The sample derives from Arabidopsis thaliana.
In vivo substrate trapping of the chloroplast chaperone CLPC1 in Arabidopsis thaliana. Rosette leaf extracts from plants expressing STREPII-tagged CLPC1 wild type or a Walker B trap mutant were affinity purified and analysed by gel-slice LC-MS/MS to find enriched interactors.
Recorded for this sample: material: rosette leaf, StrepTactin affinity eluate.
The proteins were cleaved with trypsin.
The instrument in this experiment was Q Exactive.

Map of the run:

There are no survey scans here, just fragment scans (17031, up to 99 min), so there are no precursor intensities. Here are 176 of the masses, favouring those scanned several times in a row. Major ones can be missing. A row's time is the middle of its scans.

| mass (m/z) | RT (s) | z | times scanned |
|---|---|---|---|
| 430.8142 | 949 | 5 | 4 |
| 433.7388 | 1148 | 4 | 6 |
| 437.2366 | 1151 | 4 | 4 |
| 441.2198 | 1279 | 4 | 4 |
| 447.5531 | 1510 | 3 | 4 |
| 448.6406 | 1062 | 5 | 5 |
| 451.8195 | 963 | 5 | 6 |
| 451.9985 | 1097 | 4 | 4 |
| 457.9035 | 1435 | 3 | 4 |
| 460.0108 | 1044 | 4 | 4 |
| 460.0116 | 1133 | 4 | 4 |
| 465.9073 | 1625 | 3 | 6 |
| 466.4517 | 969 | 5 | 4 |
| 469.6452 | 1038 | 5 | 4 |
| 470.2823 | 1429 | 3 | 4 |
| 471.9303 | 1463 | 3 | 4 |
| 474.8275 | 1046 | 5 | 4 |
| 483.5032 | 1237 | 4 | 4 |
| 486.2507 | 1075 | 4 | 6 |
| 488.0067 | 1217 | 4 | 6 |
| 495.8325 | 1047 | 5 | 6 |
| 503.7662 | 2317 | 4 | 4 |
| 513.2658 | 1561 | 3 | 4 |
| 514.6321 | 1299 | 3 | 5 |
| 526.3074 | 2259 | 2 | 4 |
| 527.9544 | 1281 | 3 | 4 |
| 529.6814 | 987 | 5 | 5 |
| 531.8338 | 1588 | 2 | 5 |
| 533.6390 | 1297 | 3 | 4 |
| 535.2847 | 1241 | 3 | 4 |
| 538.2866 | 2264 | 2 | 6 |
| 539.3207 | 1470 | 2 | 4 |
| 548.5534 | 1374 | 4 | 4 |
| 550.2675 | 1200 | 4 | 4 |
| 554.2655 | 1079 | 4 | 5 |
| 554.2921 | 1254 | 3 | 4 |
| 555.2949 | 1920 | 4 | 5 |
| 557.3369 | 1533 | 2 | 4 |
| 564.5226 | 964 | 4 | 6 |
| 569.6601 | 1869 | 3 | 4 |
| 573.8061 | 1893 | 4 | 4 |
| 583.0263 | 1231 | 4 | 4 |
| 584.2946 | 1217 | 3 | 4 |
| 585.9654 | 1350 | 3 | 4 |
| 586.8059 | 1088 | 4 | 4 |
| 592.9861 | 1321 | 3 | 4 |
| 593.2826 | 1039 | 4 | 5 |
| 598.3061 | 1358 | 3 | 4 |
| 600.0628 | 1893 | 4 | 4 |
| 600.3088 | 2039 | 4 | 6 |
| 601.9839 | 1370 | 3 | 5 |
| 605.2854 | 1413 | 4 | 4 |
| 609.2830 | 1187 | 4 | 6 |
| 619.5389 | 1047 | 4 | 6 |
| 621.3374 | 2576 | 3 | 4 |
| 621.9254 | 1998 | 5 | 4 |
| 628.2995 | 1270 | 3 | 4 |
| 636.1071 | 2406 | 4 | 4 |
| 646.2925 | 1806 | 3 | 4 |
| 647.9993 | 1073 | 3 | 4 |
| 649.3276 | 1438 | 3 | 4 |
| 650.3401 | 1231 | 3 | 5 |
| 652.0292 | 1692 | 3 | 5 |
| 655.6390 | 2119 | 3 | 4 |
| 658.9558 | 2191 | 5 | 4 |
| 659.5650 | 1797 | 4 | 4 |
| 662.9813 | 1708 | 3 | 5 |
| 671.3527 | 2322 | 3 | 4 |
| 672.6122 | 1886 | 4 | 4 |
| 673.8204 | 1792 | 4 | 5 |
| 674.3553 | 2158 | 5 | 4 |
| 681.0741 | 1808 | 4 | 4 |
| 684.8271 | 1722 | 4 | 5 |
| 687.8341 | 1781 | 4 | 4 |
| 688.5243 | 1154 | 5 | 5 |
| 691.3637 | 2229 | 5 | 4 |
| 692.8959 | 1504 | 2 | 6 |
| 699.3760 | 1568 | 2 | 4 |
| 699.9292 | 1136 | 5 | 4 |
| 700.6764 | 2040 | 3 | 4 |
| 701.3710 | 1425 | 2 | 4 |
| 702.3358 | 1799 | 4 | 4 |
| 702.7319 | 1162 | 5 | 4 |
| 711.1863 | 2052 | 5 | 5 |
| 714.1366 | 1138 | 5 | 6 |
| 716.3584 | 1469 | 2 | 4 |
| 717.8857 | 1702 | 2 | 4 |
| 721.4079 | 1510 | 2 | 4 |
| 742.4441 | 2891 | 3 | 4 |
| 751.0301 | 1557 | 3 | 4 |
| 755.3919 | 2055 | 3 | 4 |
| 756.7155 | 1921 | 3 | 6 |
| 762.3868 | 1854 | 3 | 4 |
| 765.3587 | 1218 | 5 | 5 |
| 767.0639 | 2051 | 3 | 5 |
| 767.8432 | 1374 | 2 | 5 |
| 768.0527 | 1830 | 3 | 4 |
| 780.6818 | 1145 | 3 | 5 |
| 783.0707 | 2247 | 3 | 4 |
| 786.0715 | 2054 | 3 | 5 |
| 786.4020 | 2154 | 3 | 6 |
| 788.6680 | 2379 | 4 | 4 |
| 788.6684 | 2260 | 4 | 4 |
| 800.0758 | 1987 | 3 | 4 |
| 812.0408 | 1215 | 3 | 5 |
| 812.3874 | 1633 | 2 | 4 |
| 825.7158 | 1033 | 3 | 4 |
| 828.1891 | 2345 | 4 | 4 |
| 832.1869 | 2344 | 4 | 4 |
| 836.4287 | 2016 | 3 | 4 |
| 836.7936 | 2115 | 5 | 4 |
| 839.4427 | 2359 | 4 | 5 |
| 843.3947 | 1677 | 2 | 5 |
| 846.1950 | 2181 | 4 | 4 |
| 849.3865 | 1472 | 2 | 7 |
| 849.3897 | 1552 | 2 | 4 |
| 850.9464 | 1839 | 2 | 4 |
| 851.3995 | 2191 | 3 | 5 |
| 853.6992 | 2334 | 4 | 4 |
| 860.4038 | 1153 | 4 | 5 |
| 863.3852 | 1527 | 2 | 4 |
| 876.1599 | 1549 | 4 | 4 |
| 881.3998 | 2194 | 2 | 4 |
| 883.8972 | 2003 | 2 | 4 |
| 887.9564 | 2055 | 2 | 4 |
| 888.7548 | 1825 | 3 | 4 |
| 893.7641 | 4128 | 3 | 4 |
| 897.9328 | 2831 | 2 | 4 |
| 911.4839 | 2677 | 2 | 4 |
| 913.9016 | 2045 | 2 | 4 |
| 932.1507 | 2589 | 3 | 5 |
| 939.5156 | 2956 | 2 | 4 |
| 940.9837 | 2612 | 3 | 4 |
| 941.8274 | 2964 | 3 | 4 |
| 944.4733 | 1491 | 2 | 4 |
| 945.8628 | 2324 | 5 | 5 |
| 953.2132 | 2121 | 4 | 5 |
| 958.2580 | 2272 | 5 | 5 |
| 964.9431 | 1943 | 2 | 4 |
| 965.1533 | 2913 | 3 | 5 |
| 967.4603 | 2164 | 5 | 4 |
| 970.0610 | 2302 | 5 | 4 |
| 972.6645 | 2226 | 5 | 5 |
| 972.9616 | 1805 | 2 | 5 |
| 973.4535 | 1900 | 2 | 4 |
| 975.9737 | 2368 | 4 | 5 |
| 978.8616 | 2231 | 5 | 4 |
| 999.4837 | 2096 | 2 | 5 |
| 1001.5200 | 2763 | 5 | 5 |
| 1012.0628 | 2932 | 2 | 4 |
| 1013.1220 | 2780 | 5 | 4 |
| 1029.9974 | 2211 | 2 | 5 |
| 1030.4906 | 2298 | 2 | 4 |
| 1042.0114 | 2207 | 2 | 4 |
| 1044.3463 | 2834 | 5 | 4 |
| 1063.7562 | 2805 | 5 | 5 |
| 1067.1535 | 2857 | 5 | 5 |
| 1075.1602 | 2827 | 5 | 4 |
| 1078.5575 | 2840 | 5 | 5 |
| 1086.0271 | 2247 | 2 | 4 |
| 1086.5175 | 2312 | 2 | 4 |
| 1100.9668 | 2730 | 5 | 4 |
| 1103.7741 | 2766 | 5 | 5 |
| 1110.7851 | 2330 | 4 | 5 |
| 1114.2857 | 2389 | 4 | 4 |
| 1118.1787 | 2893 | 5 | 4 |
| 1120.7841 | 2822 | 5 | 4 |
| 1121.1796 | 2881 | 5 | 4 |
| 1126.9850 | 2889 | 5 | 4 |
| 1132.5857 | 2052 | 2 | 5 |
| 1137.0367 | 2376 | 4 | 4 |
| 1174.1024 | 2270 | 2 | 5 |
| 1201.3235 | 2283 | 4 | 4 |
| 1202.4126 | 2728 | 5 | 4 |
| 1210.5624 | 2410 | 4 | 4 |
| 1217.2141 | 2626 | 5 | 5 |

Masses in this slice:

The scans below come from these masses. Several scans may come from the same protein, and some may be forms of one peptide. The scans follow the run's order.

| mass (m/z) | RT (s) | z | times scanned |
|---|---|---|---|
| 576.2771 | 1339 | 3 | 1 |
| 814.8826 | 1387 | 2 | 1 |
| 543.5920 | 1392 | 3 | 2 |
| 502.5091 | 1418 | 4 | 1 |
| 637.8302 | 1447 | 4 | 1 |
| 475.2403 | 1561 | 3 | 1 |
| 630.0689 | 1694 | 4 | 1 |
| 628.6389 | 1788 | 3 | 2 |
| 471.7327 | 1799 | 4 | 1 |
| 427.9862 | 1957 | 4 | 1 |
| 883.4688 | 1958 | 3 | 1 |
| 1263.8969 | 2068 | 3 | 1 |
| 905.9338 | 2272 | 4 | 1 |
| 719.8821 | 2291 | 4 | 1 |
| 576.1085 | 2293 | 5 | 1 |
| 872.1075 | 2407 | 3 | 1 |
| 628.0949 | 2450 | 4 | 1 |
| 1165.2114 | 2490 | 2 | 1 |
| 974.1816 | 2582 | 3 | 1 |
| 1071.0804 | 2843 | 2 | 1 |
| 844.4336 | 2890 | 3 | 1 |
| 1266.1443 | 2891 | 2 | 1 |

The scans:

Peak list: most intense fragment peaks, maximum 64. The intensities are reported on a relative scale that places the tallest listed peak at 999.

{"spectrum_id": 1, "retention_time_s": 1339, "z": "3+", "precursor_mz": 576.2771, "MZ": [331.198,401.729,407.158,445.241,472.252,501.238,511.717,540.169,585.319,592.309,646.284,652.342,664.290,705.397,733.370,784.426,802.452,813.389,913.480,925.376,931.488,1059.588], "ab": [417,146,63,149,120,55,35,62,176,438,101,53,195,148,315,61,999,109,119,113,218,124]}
Candidate: TC(+57.02)YDQKEPIFNPSK
Estimated confidence: 99%
Alternatives: none
Peak identities:
mz,ion
331.198,y3
445.241,y4
592.309,y5
705.397,y6
802.452,y7
401.729,y7++
931.488,y8
1059.588,y9
733.370,y12++
813.389,y13++
540.169,b4
925.376,b7
511.717,b8++
784.426,y7-H2O
913.480,y8-H2O
585.319,y10-H2O++
407.158,int(YDQ)

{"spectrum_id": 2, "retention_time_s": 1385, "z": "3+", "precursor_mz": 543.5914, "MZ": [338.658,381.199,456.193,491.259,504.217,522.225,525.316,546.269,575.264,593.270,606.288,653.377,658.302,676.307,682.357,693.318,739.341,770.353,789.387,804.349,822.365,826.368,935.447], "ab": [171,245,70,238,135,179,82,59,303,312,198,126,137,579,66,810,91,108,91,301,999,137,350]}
Candidate: HTPEGATLESDWSAK
Estimated confidence: 99%
Alternatives: none
Peak identities:
mz,ion
491.259,y4
606.288,y5
693.318,y6
822.365,y7
935.447,y8
522.225,b5
593.270,b6
804.349,y7-H2O
504.217,b5-H2O
575.264,b6-H2O
676.307,b7-H2O
338.658,b7-H2O++
789.387,b8-H2O

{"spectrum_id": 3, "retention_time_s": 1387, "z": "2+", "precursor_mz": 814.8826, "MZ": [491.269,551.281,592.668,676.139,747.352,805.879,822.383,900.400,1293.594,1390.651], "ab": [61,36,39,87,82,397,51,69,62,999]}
Candidate: HTPEGATLESDWSAK
Estimated confidence: 60%
Alternatives: none
Peak identities:
mz,ion
491.269,y4
1293.594,y12
1390.651,y13
805.879,parent-H2O++

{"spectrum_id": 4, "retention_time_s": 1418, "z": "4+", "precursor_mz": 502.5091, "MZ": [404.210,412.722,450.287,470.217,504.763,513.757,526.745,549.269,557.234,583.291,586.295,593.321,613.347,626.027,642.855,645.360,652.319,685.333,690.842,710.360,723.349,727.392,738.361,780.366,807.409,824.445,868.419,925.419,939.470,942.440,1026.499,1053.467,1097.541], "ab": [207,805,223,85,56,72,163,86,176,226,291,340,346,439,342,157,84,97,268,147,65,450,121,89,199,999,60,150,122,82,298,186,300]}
Candidate: IQQEKPWASDPNYFKR
Estimated confidence: 99%
Alternatives: none
Peak identities:
mz,ion
450.287,y3
613.347,y4
727.392,y5
824.445,y6
412.722,y6++
939.470,y7
1026.499,y8
513.757,y8++
1097.541,y9
549.269,y9++
690.842,y11++
710.360,y5-NH3
807.409,y6-NH3
404.210,y6-NH3++
583.291,b10-H2O++
557.234,int(PWASD)

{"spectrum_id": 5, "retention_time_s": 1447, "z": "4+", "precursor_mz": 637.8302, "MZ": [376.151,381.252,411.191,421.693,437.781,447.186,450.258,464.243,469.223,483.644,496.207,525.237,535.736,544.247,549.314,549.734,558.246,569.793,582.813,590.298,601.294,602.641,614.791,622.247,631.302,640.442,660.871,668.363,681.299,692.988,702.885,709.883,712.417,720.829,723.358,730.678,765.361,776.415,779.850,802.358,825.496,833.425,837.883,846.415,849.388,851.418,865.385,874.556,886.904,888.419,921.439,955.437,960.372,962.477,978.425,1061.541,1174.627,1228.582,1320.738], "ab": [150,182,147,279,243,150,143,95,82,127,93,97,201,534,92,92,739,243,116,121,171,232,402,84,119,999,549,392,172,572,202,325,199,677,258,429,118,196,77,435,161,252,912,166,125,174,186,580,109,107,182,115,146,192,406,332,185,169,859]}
Candidate: C(+71.04)VHNNPQGGHLPDYAPHPAIVLK
Estimated confidence: 35%
Alternatives: none
Peak identities:
mz,ion
640.442,y6
874.556,y8
437.781,y8++
1320.738,y12
660.871,y12++
978.425,b9
558.246,b10++
1228.582,b11
614.791,b11++
720.829,b13++
802.358,b14++
837.883,b15++
692.988,b19+++
730.678,b20+++
622.247,b5-NH3
549.734,b10-NH3++
376.151,int(PDY)
381.252,int(PAIV)
447.186,int(PDYA)
469.223,int(YAPH)
681.299,int(PDYAPH)

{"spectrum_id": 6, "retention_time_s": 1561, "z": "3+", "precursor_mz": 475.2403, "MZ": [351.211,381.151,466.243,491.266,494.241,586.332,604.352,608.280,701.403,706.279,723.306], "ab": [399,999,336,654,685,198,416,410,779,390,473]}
Candidate: HGADLNDPLWSAK
Estimated confidence: 95%
Alternatives: none
Peak identities:
mz,ion
491.266,y4
604.352,y5
701.403,y6
351.211,y6++
381.151,b4
494.241,b5
608.280,b6
723.306,b7
586.332,y5-H2O
706.279,b7-NH3
466.243,a5

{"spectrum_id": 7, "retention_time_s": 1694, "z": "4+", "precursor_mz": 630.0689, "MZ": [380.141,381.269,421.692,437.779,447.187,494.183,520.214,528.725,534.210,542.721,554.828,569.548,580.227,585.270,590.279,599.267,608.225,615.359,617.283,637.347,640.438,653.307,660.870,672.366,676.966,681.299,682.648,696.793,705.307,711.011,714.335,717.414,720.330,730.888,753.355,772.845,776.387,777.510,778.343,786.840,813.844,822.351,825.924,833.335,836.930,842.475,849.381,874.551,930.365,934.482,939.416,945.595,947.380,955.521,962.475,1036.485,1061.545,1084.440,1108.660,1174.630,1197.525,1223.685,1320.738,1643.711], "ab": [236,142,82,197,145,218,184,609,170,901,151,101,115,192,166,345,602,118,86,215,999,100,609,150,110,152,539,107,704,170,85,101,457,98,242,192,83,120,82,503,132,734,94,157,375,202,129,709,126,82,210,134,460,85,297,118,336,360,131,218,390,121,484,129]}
Candidate: C(+39.99)VHNNPQGGHLPDYAPHPAIVLK
Estimated confidence: 70%
Alternatives: none
Peak identities:
mz,ion
640.438,y6
777.510,y7
874.551,y8
437.779,y8++
945.595,y9
1108.660,y10
554.828,y10++
1223.685,y11
1320.738,y12
660.870,y12++
717.414,y13++
955.521,y18++
637.347,y18+++
569.548,y21++++
380.141,b3
494.183,b4
608.225,b5
833.335,b7
947.380,b9
1084.440,b10
542.721,b10++
1197.525,b11
599.267,b11++
705.307,b13++
786.840,b14++
1643.711,b15
822.351,b15++
939.416,b17++
682.648,b19+++
720.330,b20+++
753.355,b21+++
930.365,b9-NH3
534.210,b10-NH3++
696.793,b13-NH3++
813.844,b15-NH3++
580.227,a5
447.187,int(PDYA)
615.359,int(PHPAIV)
681.299,int(PDYAPH)

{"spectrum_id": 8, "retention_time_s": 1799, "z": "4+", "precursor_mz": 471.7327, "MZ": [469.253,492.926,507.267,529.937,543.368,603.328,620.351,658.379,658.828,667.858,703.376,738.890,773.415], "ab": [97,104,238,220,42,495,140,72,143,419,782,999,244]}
Candidate: YDEAAEWRDKLGQFR
Estimated confidence: 90%
Alternatives: none
Peak identities:
mz,ion
507.267,y4
620.351,y5
603.328,y9++
667.858,y10++
703.376,y11++
469.253,y11+++
738.890,y12++
492.926,y12+++

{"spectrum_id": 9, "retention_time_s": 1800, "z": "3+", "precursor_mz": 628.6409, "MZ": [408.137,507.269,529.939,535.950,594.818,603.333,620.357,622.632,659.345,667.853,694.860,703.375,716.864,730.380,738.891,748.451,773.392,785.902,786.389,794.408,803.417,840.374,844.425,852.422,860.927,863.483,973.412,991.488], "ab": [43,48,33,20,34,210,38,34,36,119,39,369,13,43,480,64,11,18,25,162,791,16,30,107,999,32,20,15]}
Same neutral mass as scan 8, in a different charge state and at about the same time. Recurring here: that scan's y4, y5, y9++, y10++, y11++ and y12++.
Candidate: YDEAAEWRDKLGQFR
Estimated confidence: 99%
Alternatives: none
Peak identities:
mz,ion
507.269,y4
620.357,y5
748.451,y6
863.483,y7
603.333,y9++
667.853,y10++
703.375,y11++
738.891,y12++
803.417,y13++
860.927,y14++
408.137,b3
594.818,y9-NH3++
659.345,y10-NH3++
694.860,y11-NH3++
730.380,y12-NH3++
794.408,y13-H2O++
852.422,y14-NH3++
622.632,parent-H2O+++

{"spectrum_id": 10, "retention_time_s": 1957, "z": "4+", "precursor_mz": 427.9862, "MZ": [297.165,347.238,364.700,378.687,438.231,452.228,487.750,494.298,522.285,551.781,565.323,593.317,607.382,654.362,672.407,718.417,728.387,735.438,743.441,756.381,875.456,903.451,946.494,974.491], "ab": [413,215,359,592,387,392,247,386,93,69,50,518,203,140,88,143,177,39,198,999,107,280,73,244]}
Candidate: RVHEAYFAQLFLSK
Estimated confidence: 99%
Alternatives: none
Peak identities:
mz,ion
494.298,y4
607.382,y5
735.438,y6
522.285,b4
593.317,b5
297.165,b5++
756.381,b6
378.687,b6++
903.451,b7
452.228,b7++
974.491,b8
487.750,b8++
551.781,b9++
718.417,y6-NH3
565.323,a5
728.387,a6
875.456,a7
946.494,a8

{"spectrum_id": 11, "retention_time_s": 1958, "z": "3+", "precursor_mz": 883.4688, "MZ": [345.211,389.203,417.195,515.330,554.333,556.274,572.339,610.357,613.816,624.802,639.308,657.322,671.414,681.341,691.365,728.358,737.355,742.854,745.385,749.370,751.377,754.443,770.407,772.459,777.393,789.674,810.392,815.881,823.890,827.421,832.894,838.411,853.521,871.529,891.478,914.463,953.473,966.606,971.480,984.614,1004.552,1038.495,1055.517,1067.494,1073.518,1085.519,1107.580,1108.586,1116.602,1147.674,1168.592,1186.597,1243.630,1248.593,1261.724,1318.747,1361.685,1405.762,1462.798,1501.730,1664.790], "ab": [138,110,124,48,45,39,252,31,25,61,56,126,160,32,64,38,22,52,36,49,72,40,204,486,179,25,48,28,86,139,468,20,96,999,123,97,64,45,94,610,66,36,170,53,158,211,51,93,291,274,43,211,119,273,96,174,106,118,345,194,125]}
Candidate: STDLPAKDGSTLGSGNYIVTVGLGTPK
Estimated confidence: 99%
Alternatives: none
Peak identities:
mz,ion
345.211,y3
572.339,y6
671.414,y7
772.459,y8
871.529,y9
984.614,y10
1147.674,y11
1261.724,y12
1318.747,y13
1405.762,y14
1462.798,y15
1116.602,y23++
417.195,b4
1073.518,b11
1186.597,b12
1243.630,b13
1501.730,b16
1664.790,b17
832.894,b17++
554.333,y6-H2O
754.443,y8-H2O
853.521,y9-H2O
966.606,y10-H2O
1107.580,y23-H2O++
810.392,b8-H2O
1055.517,b11-H2O
1168.592,b12-H2O
657.322,b14-NH3++
742.854,b16-NH3++
823.890,b17-H2O++
389.203,a4
556.274,int(PAKDGS)

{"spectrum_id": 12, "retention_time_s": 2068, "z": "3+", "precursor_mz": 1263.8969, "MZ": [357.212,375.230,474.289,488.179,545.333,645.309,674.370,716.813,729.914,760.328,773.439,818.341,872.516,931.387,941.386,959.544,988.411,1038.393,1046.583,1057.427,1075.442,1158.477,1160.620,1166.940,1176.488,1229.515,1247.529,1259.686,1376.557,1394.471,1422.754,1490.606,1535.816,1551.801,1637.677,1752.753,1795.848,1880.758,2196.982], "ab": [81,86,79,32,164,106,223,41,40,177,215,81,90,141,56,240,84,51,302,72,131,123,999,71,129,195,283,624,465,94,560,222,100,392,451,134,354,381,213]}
Candidate: VFSSHSDGNGSTAENFNENDEEYVNSSVVEAVEVK
Estimated confidence: 99%
Alternatives: none
Peak identities:
mz,ion
375.230,y3
474.289,y4
545.333,y5
674.370,y6
773.439,y7
872.516,y8
959.544,y9
1046.583,y10
1160.620,y11
1259.686,y12
1422.754,y13
1551.801,y14
1795.848,y16
645.309,b6
760.328,b7
931.387,b9
988.411,b10
1075.442,b11
1176.488,b12
1247.529,b13
1376.557,b14
1490.606,b15
1637.677,b16
1880.758,b18
357.212,y3-H2O
1057.427,b11-H2O
1158.477,b12-H2O
1229.515,b13-H2O

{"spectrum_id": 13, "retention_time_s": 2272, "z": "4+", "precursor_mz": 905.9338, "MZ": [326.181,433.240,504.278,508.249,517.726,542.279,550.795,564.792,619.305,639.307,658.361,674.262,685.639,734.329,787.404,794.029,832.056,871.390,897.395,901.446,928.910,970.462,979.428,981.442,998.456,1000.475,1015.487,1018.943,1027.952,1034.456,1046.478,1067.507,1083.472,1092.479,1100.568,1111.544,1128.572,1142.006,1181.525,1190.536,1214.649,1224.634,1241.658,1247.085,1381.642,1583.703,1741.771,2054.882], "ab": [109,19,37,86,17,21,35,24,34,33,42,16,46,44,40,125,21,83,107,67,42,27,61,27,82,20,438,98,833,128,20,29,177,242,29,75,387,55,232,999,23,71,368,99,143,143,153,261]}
Candidate: KTWELENNILPVEPTDSASDSIFHYDDASQAK
Estimated confidence: 99%
Alternatives: none
Peak identities:
mz,ion
433.240,y4
504.278,y5
619.305,y6
734.329,y7
897.395,y8
1034.456,y9
517.726,y9++
1181.525,y10
1381.642,y12
1583.703,y14
1741.771,y16
871.390,y16++
928.910,y17++
979.428,y18++
2054.882,y19
1027.952,y19++
685.639,y19+++
1092.479,y20++
1142.006,y21++
1190.536,y22++
794.029,y22+++
1247.085,y23++
658.361,b5
787.404,b6
901.446,b7
1015.487,b8
508.249,b8++
1128.572,b9
564.792,b9++
1241.658,b10
1018.943,y19-H2O++
1083.472,y20-H2O++
998.456,b8-NH3
1111.544,b9-NH3
1224.634,b10-NH3

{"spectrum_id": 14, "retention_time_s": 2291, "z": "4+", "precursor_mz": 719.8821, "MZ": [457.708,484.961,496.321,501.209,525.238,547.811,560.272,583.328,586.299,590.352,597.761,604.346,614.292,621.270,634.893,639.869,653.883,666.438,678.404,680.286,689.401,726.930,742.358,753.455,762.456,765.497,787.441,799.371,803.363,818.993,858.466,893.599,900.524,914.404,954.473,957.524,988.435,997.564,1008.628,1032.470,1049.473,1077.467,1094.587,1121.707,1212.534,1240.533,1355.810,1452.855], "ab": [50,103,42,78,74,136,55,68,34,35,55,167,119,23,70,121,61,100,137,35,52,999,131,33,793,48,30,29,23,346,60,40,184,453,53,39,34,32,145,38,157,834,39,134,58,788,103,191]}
Candidate: SFEHLQGDYYIAPSFLDKVAVHIVK
Estimated confidence: 99%
Alternatives: none
Peak identities:
mz,ion
496.321,y4
666.438,y6
765.497,y7
893.599,y8
1008.628,y9
1121.707,y10
634.893,y11++
1355.810,y12
678.404,y12++
1452.855,y13
726.930,y13++
484.961,y13+++
762.456,y14++
818.993,y15++
900.524,y16++
501.209,b4
614.292,b5
742.358,b6
799.371,b7
914.404,b8
457.708,b8++
1077.467,b9
1240.533,b10
753.455,y14-H2O++
586.299,a5
1049.473,a9
1212.534,a10
560.272,int(PSFLD)

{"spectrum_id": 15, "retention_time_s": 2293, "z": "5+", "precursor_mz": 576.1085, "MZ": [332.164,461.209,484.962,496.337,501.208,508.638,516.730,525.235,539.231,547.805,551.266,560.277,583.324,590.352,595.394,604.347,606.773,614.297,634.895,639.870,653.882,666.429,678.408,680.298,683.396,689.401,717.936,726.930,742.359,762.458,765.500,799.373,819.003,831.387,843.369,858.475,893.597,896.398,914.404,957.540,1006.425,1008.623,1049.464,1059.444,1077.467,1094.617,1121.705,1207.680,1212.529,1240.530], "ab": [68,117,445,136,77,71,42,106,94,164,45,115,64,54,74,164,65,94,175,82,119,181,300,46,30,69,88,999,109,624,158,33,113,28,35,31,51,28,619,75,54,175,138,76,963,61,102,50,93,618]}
Same neutral mass as scan 14, at another charge and at about the same time. The peaks in common include scan 14's y9, y10, y11++, y12++, y13++, y13+++, y14++ and y15++.
Candidate: SFEHLQGDYYIAPSFLDKVAVHIVK
Estimated confidence: 99%
Alternatives: none
Peak identities:
mz,ion
595.394,y5
666.429,y6
765.500,y7
893.597,y8
1008.623,y9
1121.705,y10
634.895,y11++
678.408,y12++
726.930,y13++
484.962,y13+++
762.458,y14++
508.638,y14+++
819.003,y15++
501.208,b4
614.297,b5
742.359,b6
799.373,b7
914.404,b8
1077.467,b9
539.231,b9++
1240.530,b10
717.936,y13-H2O++
896.398,b8-H2O
1059.444,b9-H2O
1212.529,a10
332.164,int(PSF)
560.277,int(PSFLD)

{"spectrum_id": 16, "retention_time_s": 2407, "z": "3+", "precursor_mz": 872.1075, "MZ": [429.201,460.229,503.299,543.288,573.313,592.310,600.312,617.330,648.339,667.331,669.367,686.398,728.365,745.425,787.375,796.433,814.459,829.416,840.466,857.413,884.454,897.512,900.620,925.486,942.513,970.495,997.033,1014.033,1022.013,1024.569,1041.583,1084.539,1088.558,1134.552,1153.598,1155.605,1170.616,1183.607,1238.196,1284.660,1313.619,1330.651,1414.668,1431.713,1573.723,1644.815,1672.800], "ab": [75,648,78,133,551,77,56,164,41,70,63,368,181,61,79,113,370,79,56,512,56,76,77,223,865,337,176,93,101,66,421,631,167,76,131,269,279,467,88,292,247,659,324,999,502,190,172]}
Candidate: GRDTLGQEINVTC(+57.02)EVQQLLGNNR
Estimated confidence: 99%
Alternatives: none
Peak identities:
mz,ion
460.229,y4
573.313,y5
686.398,y6
814.459,y7
942.513,y8
1041.583,y9
1170.616,y10
1330.651,y11
1431.713,y12
1644.815,y14
543.288,b5
600.312,b6
728.365,b7
857.413,b8
429.201,b8++
970.495,b9
1084.539,b10
1183.607,b11
592.310,b11++
1284.660,b12
1573.723,b14
787.375,b14++
1672.800,b15
669.367,y6-NH3
925.486,y8-NH3
1024.569,y9-NH3
1153.598,y10-NH3
1313.619,y11-NH3
1414.668,y12-NH3
829.416,a8

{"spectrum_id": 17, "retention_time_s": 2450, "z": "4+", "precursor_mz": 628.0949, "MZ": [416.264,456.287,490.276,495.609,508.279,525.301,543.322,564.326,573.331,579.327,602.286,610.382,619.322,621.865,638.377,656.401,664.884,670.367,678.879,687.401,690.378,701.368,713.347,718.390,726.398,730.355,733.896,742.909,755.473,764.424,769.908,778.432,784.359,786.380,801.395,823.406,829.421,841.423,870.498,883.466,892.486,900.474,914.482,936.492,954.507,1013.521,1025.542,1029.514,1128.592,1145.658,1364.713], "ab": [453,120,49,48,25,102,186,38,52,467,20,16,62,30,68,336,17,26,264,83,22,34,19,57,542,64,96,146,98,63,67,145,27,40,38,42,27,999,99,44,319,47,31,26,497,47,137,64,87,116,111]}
Candidate: KDVISIVDKFPNQALDFYGALR
Estimated confidence: 99%
Alternatives: none
Peak identities:
mz,ion
416.264,y4
579.327,y5
726.398,y6
841.423,y7
954.507,y8
1025.542,y9
1364.713,y12
456.287,b4
543.322,b5
656.401,b6
755.473,b7
870.498,b8
1145.658,b10
573.331,b10++
621.865,b11++
678.879,b12++
742.909,b13++
495.609,b13+++
778.432,b14++
892.486,b16++
823.406,y7-H2O
936.492,y8-H2O
525.301,b5-H2O
564.326,b10-H2O++
670.367,b12-NH3++
733.896,b13-H2O++
769.908,b14-NH3++

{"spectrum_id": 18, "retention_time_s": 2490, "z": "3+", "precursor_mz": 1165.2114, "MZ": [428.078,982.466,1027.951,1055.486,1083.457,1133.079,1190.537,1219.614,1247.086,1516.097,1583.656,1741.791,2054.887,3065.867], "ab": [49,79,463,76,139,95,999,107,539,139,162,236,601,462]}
Candidate: TWELENNILPVEPTDSASDSIFHYDDASQAK picked at isotope +1
Estimated confidence: 60%
Alternatives: none
Peak identities:
mz,ion
1741.791,y16
2054.887,y19
1027.951,y19++
1190.537,y22++
1247.086,y23++
1083.457,y20-H2O++
982.466,b8-H2O

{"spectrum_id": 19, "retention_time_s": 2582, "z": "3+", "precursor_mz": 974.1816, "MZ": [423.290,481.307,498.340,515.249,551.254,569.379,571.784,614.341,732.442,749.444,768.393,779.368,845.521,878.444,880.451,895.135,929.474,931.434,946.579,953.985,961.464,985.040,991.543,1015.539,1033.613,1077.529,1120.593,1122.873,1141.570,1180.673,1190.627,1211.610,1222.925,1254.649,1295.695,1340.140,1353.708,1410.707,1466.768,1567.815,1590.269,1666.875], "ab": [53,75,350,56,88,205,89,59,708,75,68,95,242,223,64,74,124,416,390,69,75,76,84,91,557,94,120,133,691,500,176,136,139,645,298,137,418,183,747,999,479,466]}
Candidate: EADM(+15.99)VNRVPLIVTGNDFSTLYAPLIR
Estimated confidence: 98%
Alternatives: none
Peak identities:
mz,ion
498.340,y4
569.379,y5
732.442,y6
845.521,y7
946.579,y8
1033.613,y9
1180.673,y10
1295.695,y11
1466.768,y13
1567.815,y14
1666.875,y15
931.434,b8
1141.570,b10
1254.649,b11
1353.708,b12
481.307,y4-NH3

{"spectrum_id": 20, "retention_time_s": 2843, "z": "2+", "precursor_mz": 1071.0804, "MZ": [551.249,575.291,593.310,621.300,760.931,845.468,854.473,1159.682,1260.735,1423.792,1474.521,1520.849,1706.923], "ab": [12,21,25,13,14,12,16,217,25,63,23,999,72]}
Candidate: LGTYWPYTPSIQLLYGLR
Estimated confidence: 90%
Alternatives: none
Peak identities:
mz,ion
1159.682,y10
1260.735,y11
1423.792,y12
1520.849,y13
760.931,y13++
1706.923,y14
621.300,b5
593.310,a5

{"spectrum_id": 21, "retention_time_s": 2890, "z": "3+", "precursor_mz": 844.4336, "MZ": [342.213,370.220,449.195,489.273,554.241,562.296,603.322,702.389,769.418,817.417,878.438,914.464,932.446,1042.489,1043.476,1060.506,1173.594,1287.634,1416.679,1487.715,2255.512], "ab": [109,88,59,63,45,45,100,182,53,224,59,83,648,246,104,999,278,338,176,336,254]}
Candidate: AANIYGLDILAENIQDDVNNVTR
Estimated confidence: 90%
Alternatives: none
Peak identities:
mz,ion
603.322,y5
702.389,y6
817.417,y7
932.446,y8
1060.506,y9
1173.594,y10
1287.634,y11
1416.679,y12
1487.715,y13
1042.489,y9-H2O
1043.476,y9-NH3
914.464,b9-NH3

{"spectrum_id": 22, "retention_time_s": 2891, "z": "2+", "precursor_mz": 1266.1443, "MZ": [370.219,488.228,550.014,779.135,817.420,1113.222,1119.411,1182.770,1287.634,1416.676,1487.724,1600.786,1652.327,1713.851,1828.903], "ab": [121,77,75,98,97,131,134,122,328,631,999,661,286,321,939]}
Same neutral mass as scan 21, at another charge and at about the same time. Shared peaks include that scan's y7, y11, y12 and y13.
Candidate: AANIYGLDILAENIQDDVNNVTR
Estimated confidence: 90%
Alternatives: none
Peak identities:
mz,ion
817.420,y7
1287.634,y11
1416.676,y12
1487.724,y13
1600.786,y14
1713.851,y15
1828.903,y16

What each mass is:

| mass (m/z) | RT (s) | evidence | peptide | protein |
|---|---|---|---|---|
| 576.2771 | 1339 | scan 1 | TC(+57.02)YDQKEPIFNPSK | At5g10770 |
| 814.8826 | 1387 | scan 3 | HTPEGATLESDWSAK (uncertain) | TKL-1, if the peptide is right |
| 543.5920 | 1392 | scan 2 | HTPEGATLESDWSAK | TKL-1 |
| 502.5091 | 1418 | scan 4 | IQQEKPWASDPNYFKR | CSN5A |
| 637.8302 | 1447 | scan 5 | C(+71.04)VHNNPQGGHLPDYAPHPAIVLK (only a guess) | BBD1, if the peptide is right |
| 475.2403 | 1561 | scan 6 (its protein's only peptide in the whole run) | HGADLNDPLWSAK | HMT-2 (or a close relative) (rests on one peptide) |
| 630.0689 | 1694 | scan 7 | C(+39.99)VHNNPQGGHLPDYAPHPAIVLK (uncertain) | BBD1, if the peptide is right |
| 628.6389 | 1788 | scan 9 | YDEAAEWRDKLGQFR | BBD1 |
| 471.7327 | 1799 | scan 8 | YDEAAEWRDKLGQFR | BBD1 |
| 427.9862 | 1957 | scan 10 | RVHEAYFAQLFLSK | BBD1 |
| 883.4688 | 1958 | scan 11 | STDLPAKDGSTLGSGNYIVTVGLGTPK | At5g10770 |
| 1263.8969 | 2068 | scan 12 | VFSSHSDGNGSTAENFNENDEEYVNSSVVEAVEVK | BBD1 |
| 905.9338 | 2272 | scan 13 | KTWELENNILPVEPTDSASDSIFHYDDASQAK | CSN5A |
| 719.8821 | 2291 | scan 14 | SFEHLQGDYYIAPSFLDKVAVHIVK | Ribulose bisphosphate carboxylase/oxygenase activase, chloroplastic (A0A5S9WTY3) |
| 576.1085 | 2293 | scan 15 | SFEHLQGDYYIAPSFLDKVAVHIVK | Ribulose bisphosphate carboxylase/oxygenase activase, chloroplastic (A0A5S9WTY3) |
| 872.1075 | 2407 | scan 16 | GRDTLGQEINVTC(+57.02)EVQQLLGNNR | atpB |
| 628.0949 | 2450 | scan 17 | KDVISIVDKFPNQALDFYGALR | Ribulose bisphosphate carboxylase/oxygenase activase, chloroplastic (A0A5S9WTY3) |
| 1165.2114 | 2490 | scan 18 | TWELENNILPVEPTDSASDSIFHYDDASQAK picked at isotope +1 (uncertain) | CSN5A, if the peptide is right |
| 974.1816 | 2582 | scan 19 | EADM(+15.99)VNRVPLIVTGNDFSTLYAPLIR | Ribulose bisphosphate carboxylase/oxygenase activase, chloroplastic (A0A5S9WTY3) |
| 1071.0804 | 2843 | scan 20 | LGTYWPYTPSIQLLYGLR | AGT1 |
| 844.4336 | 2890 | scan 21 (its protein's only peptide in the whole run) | AANIYGLDILAENIQDDVNNVTR | ADT1 (rests on one peptide) |
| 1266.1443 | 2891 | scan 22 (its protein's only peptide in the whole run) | AANIYGLDILAENIQDDVNNVTR | ADT1 (rests on one peptide) |

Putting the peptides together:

- Scans 1 and 11: 2 peptides of Aspartyl protease family protein At5g10770 (At5g10770, Q8S9J6). These scans cover residues 116-142 and 166-179 of its 474 residues.
- Scans 4 and 13: 2 peptides of COP9 signalosome complex subunit 5a (CSN5A, Q8LAZ7). These scans cover residues 11-58 of its 357 residues. Scan 18 may belong here too.
- Scans 8, 9, 10 and 12: 3 peptides of Bifunctional nuclease 1 (BBD1, Q9FWS6). These scans cover residues 65-99, 197-210 and 302-316 of its 325 residues. Scans 5 and 7 may belong here too.
- Scans 14, 15, 17 and 19: 3 peptides of Ribulose bisphosphate carboxylase/oxygenase activase, chloroplastic (At1g73110, A0A5S9WTY3). These scans cover residues 128-152, 278-303 and 335-356 of its 432 residues.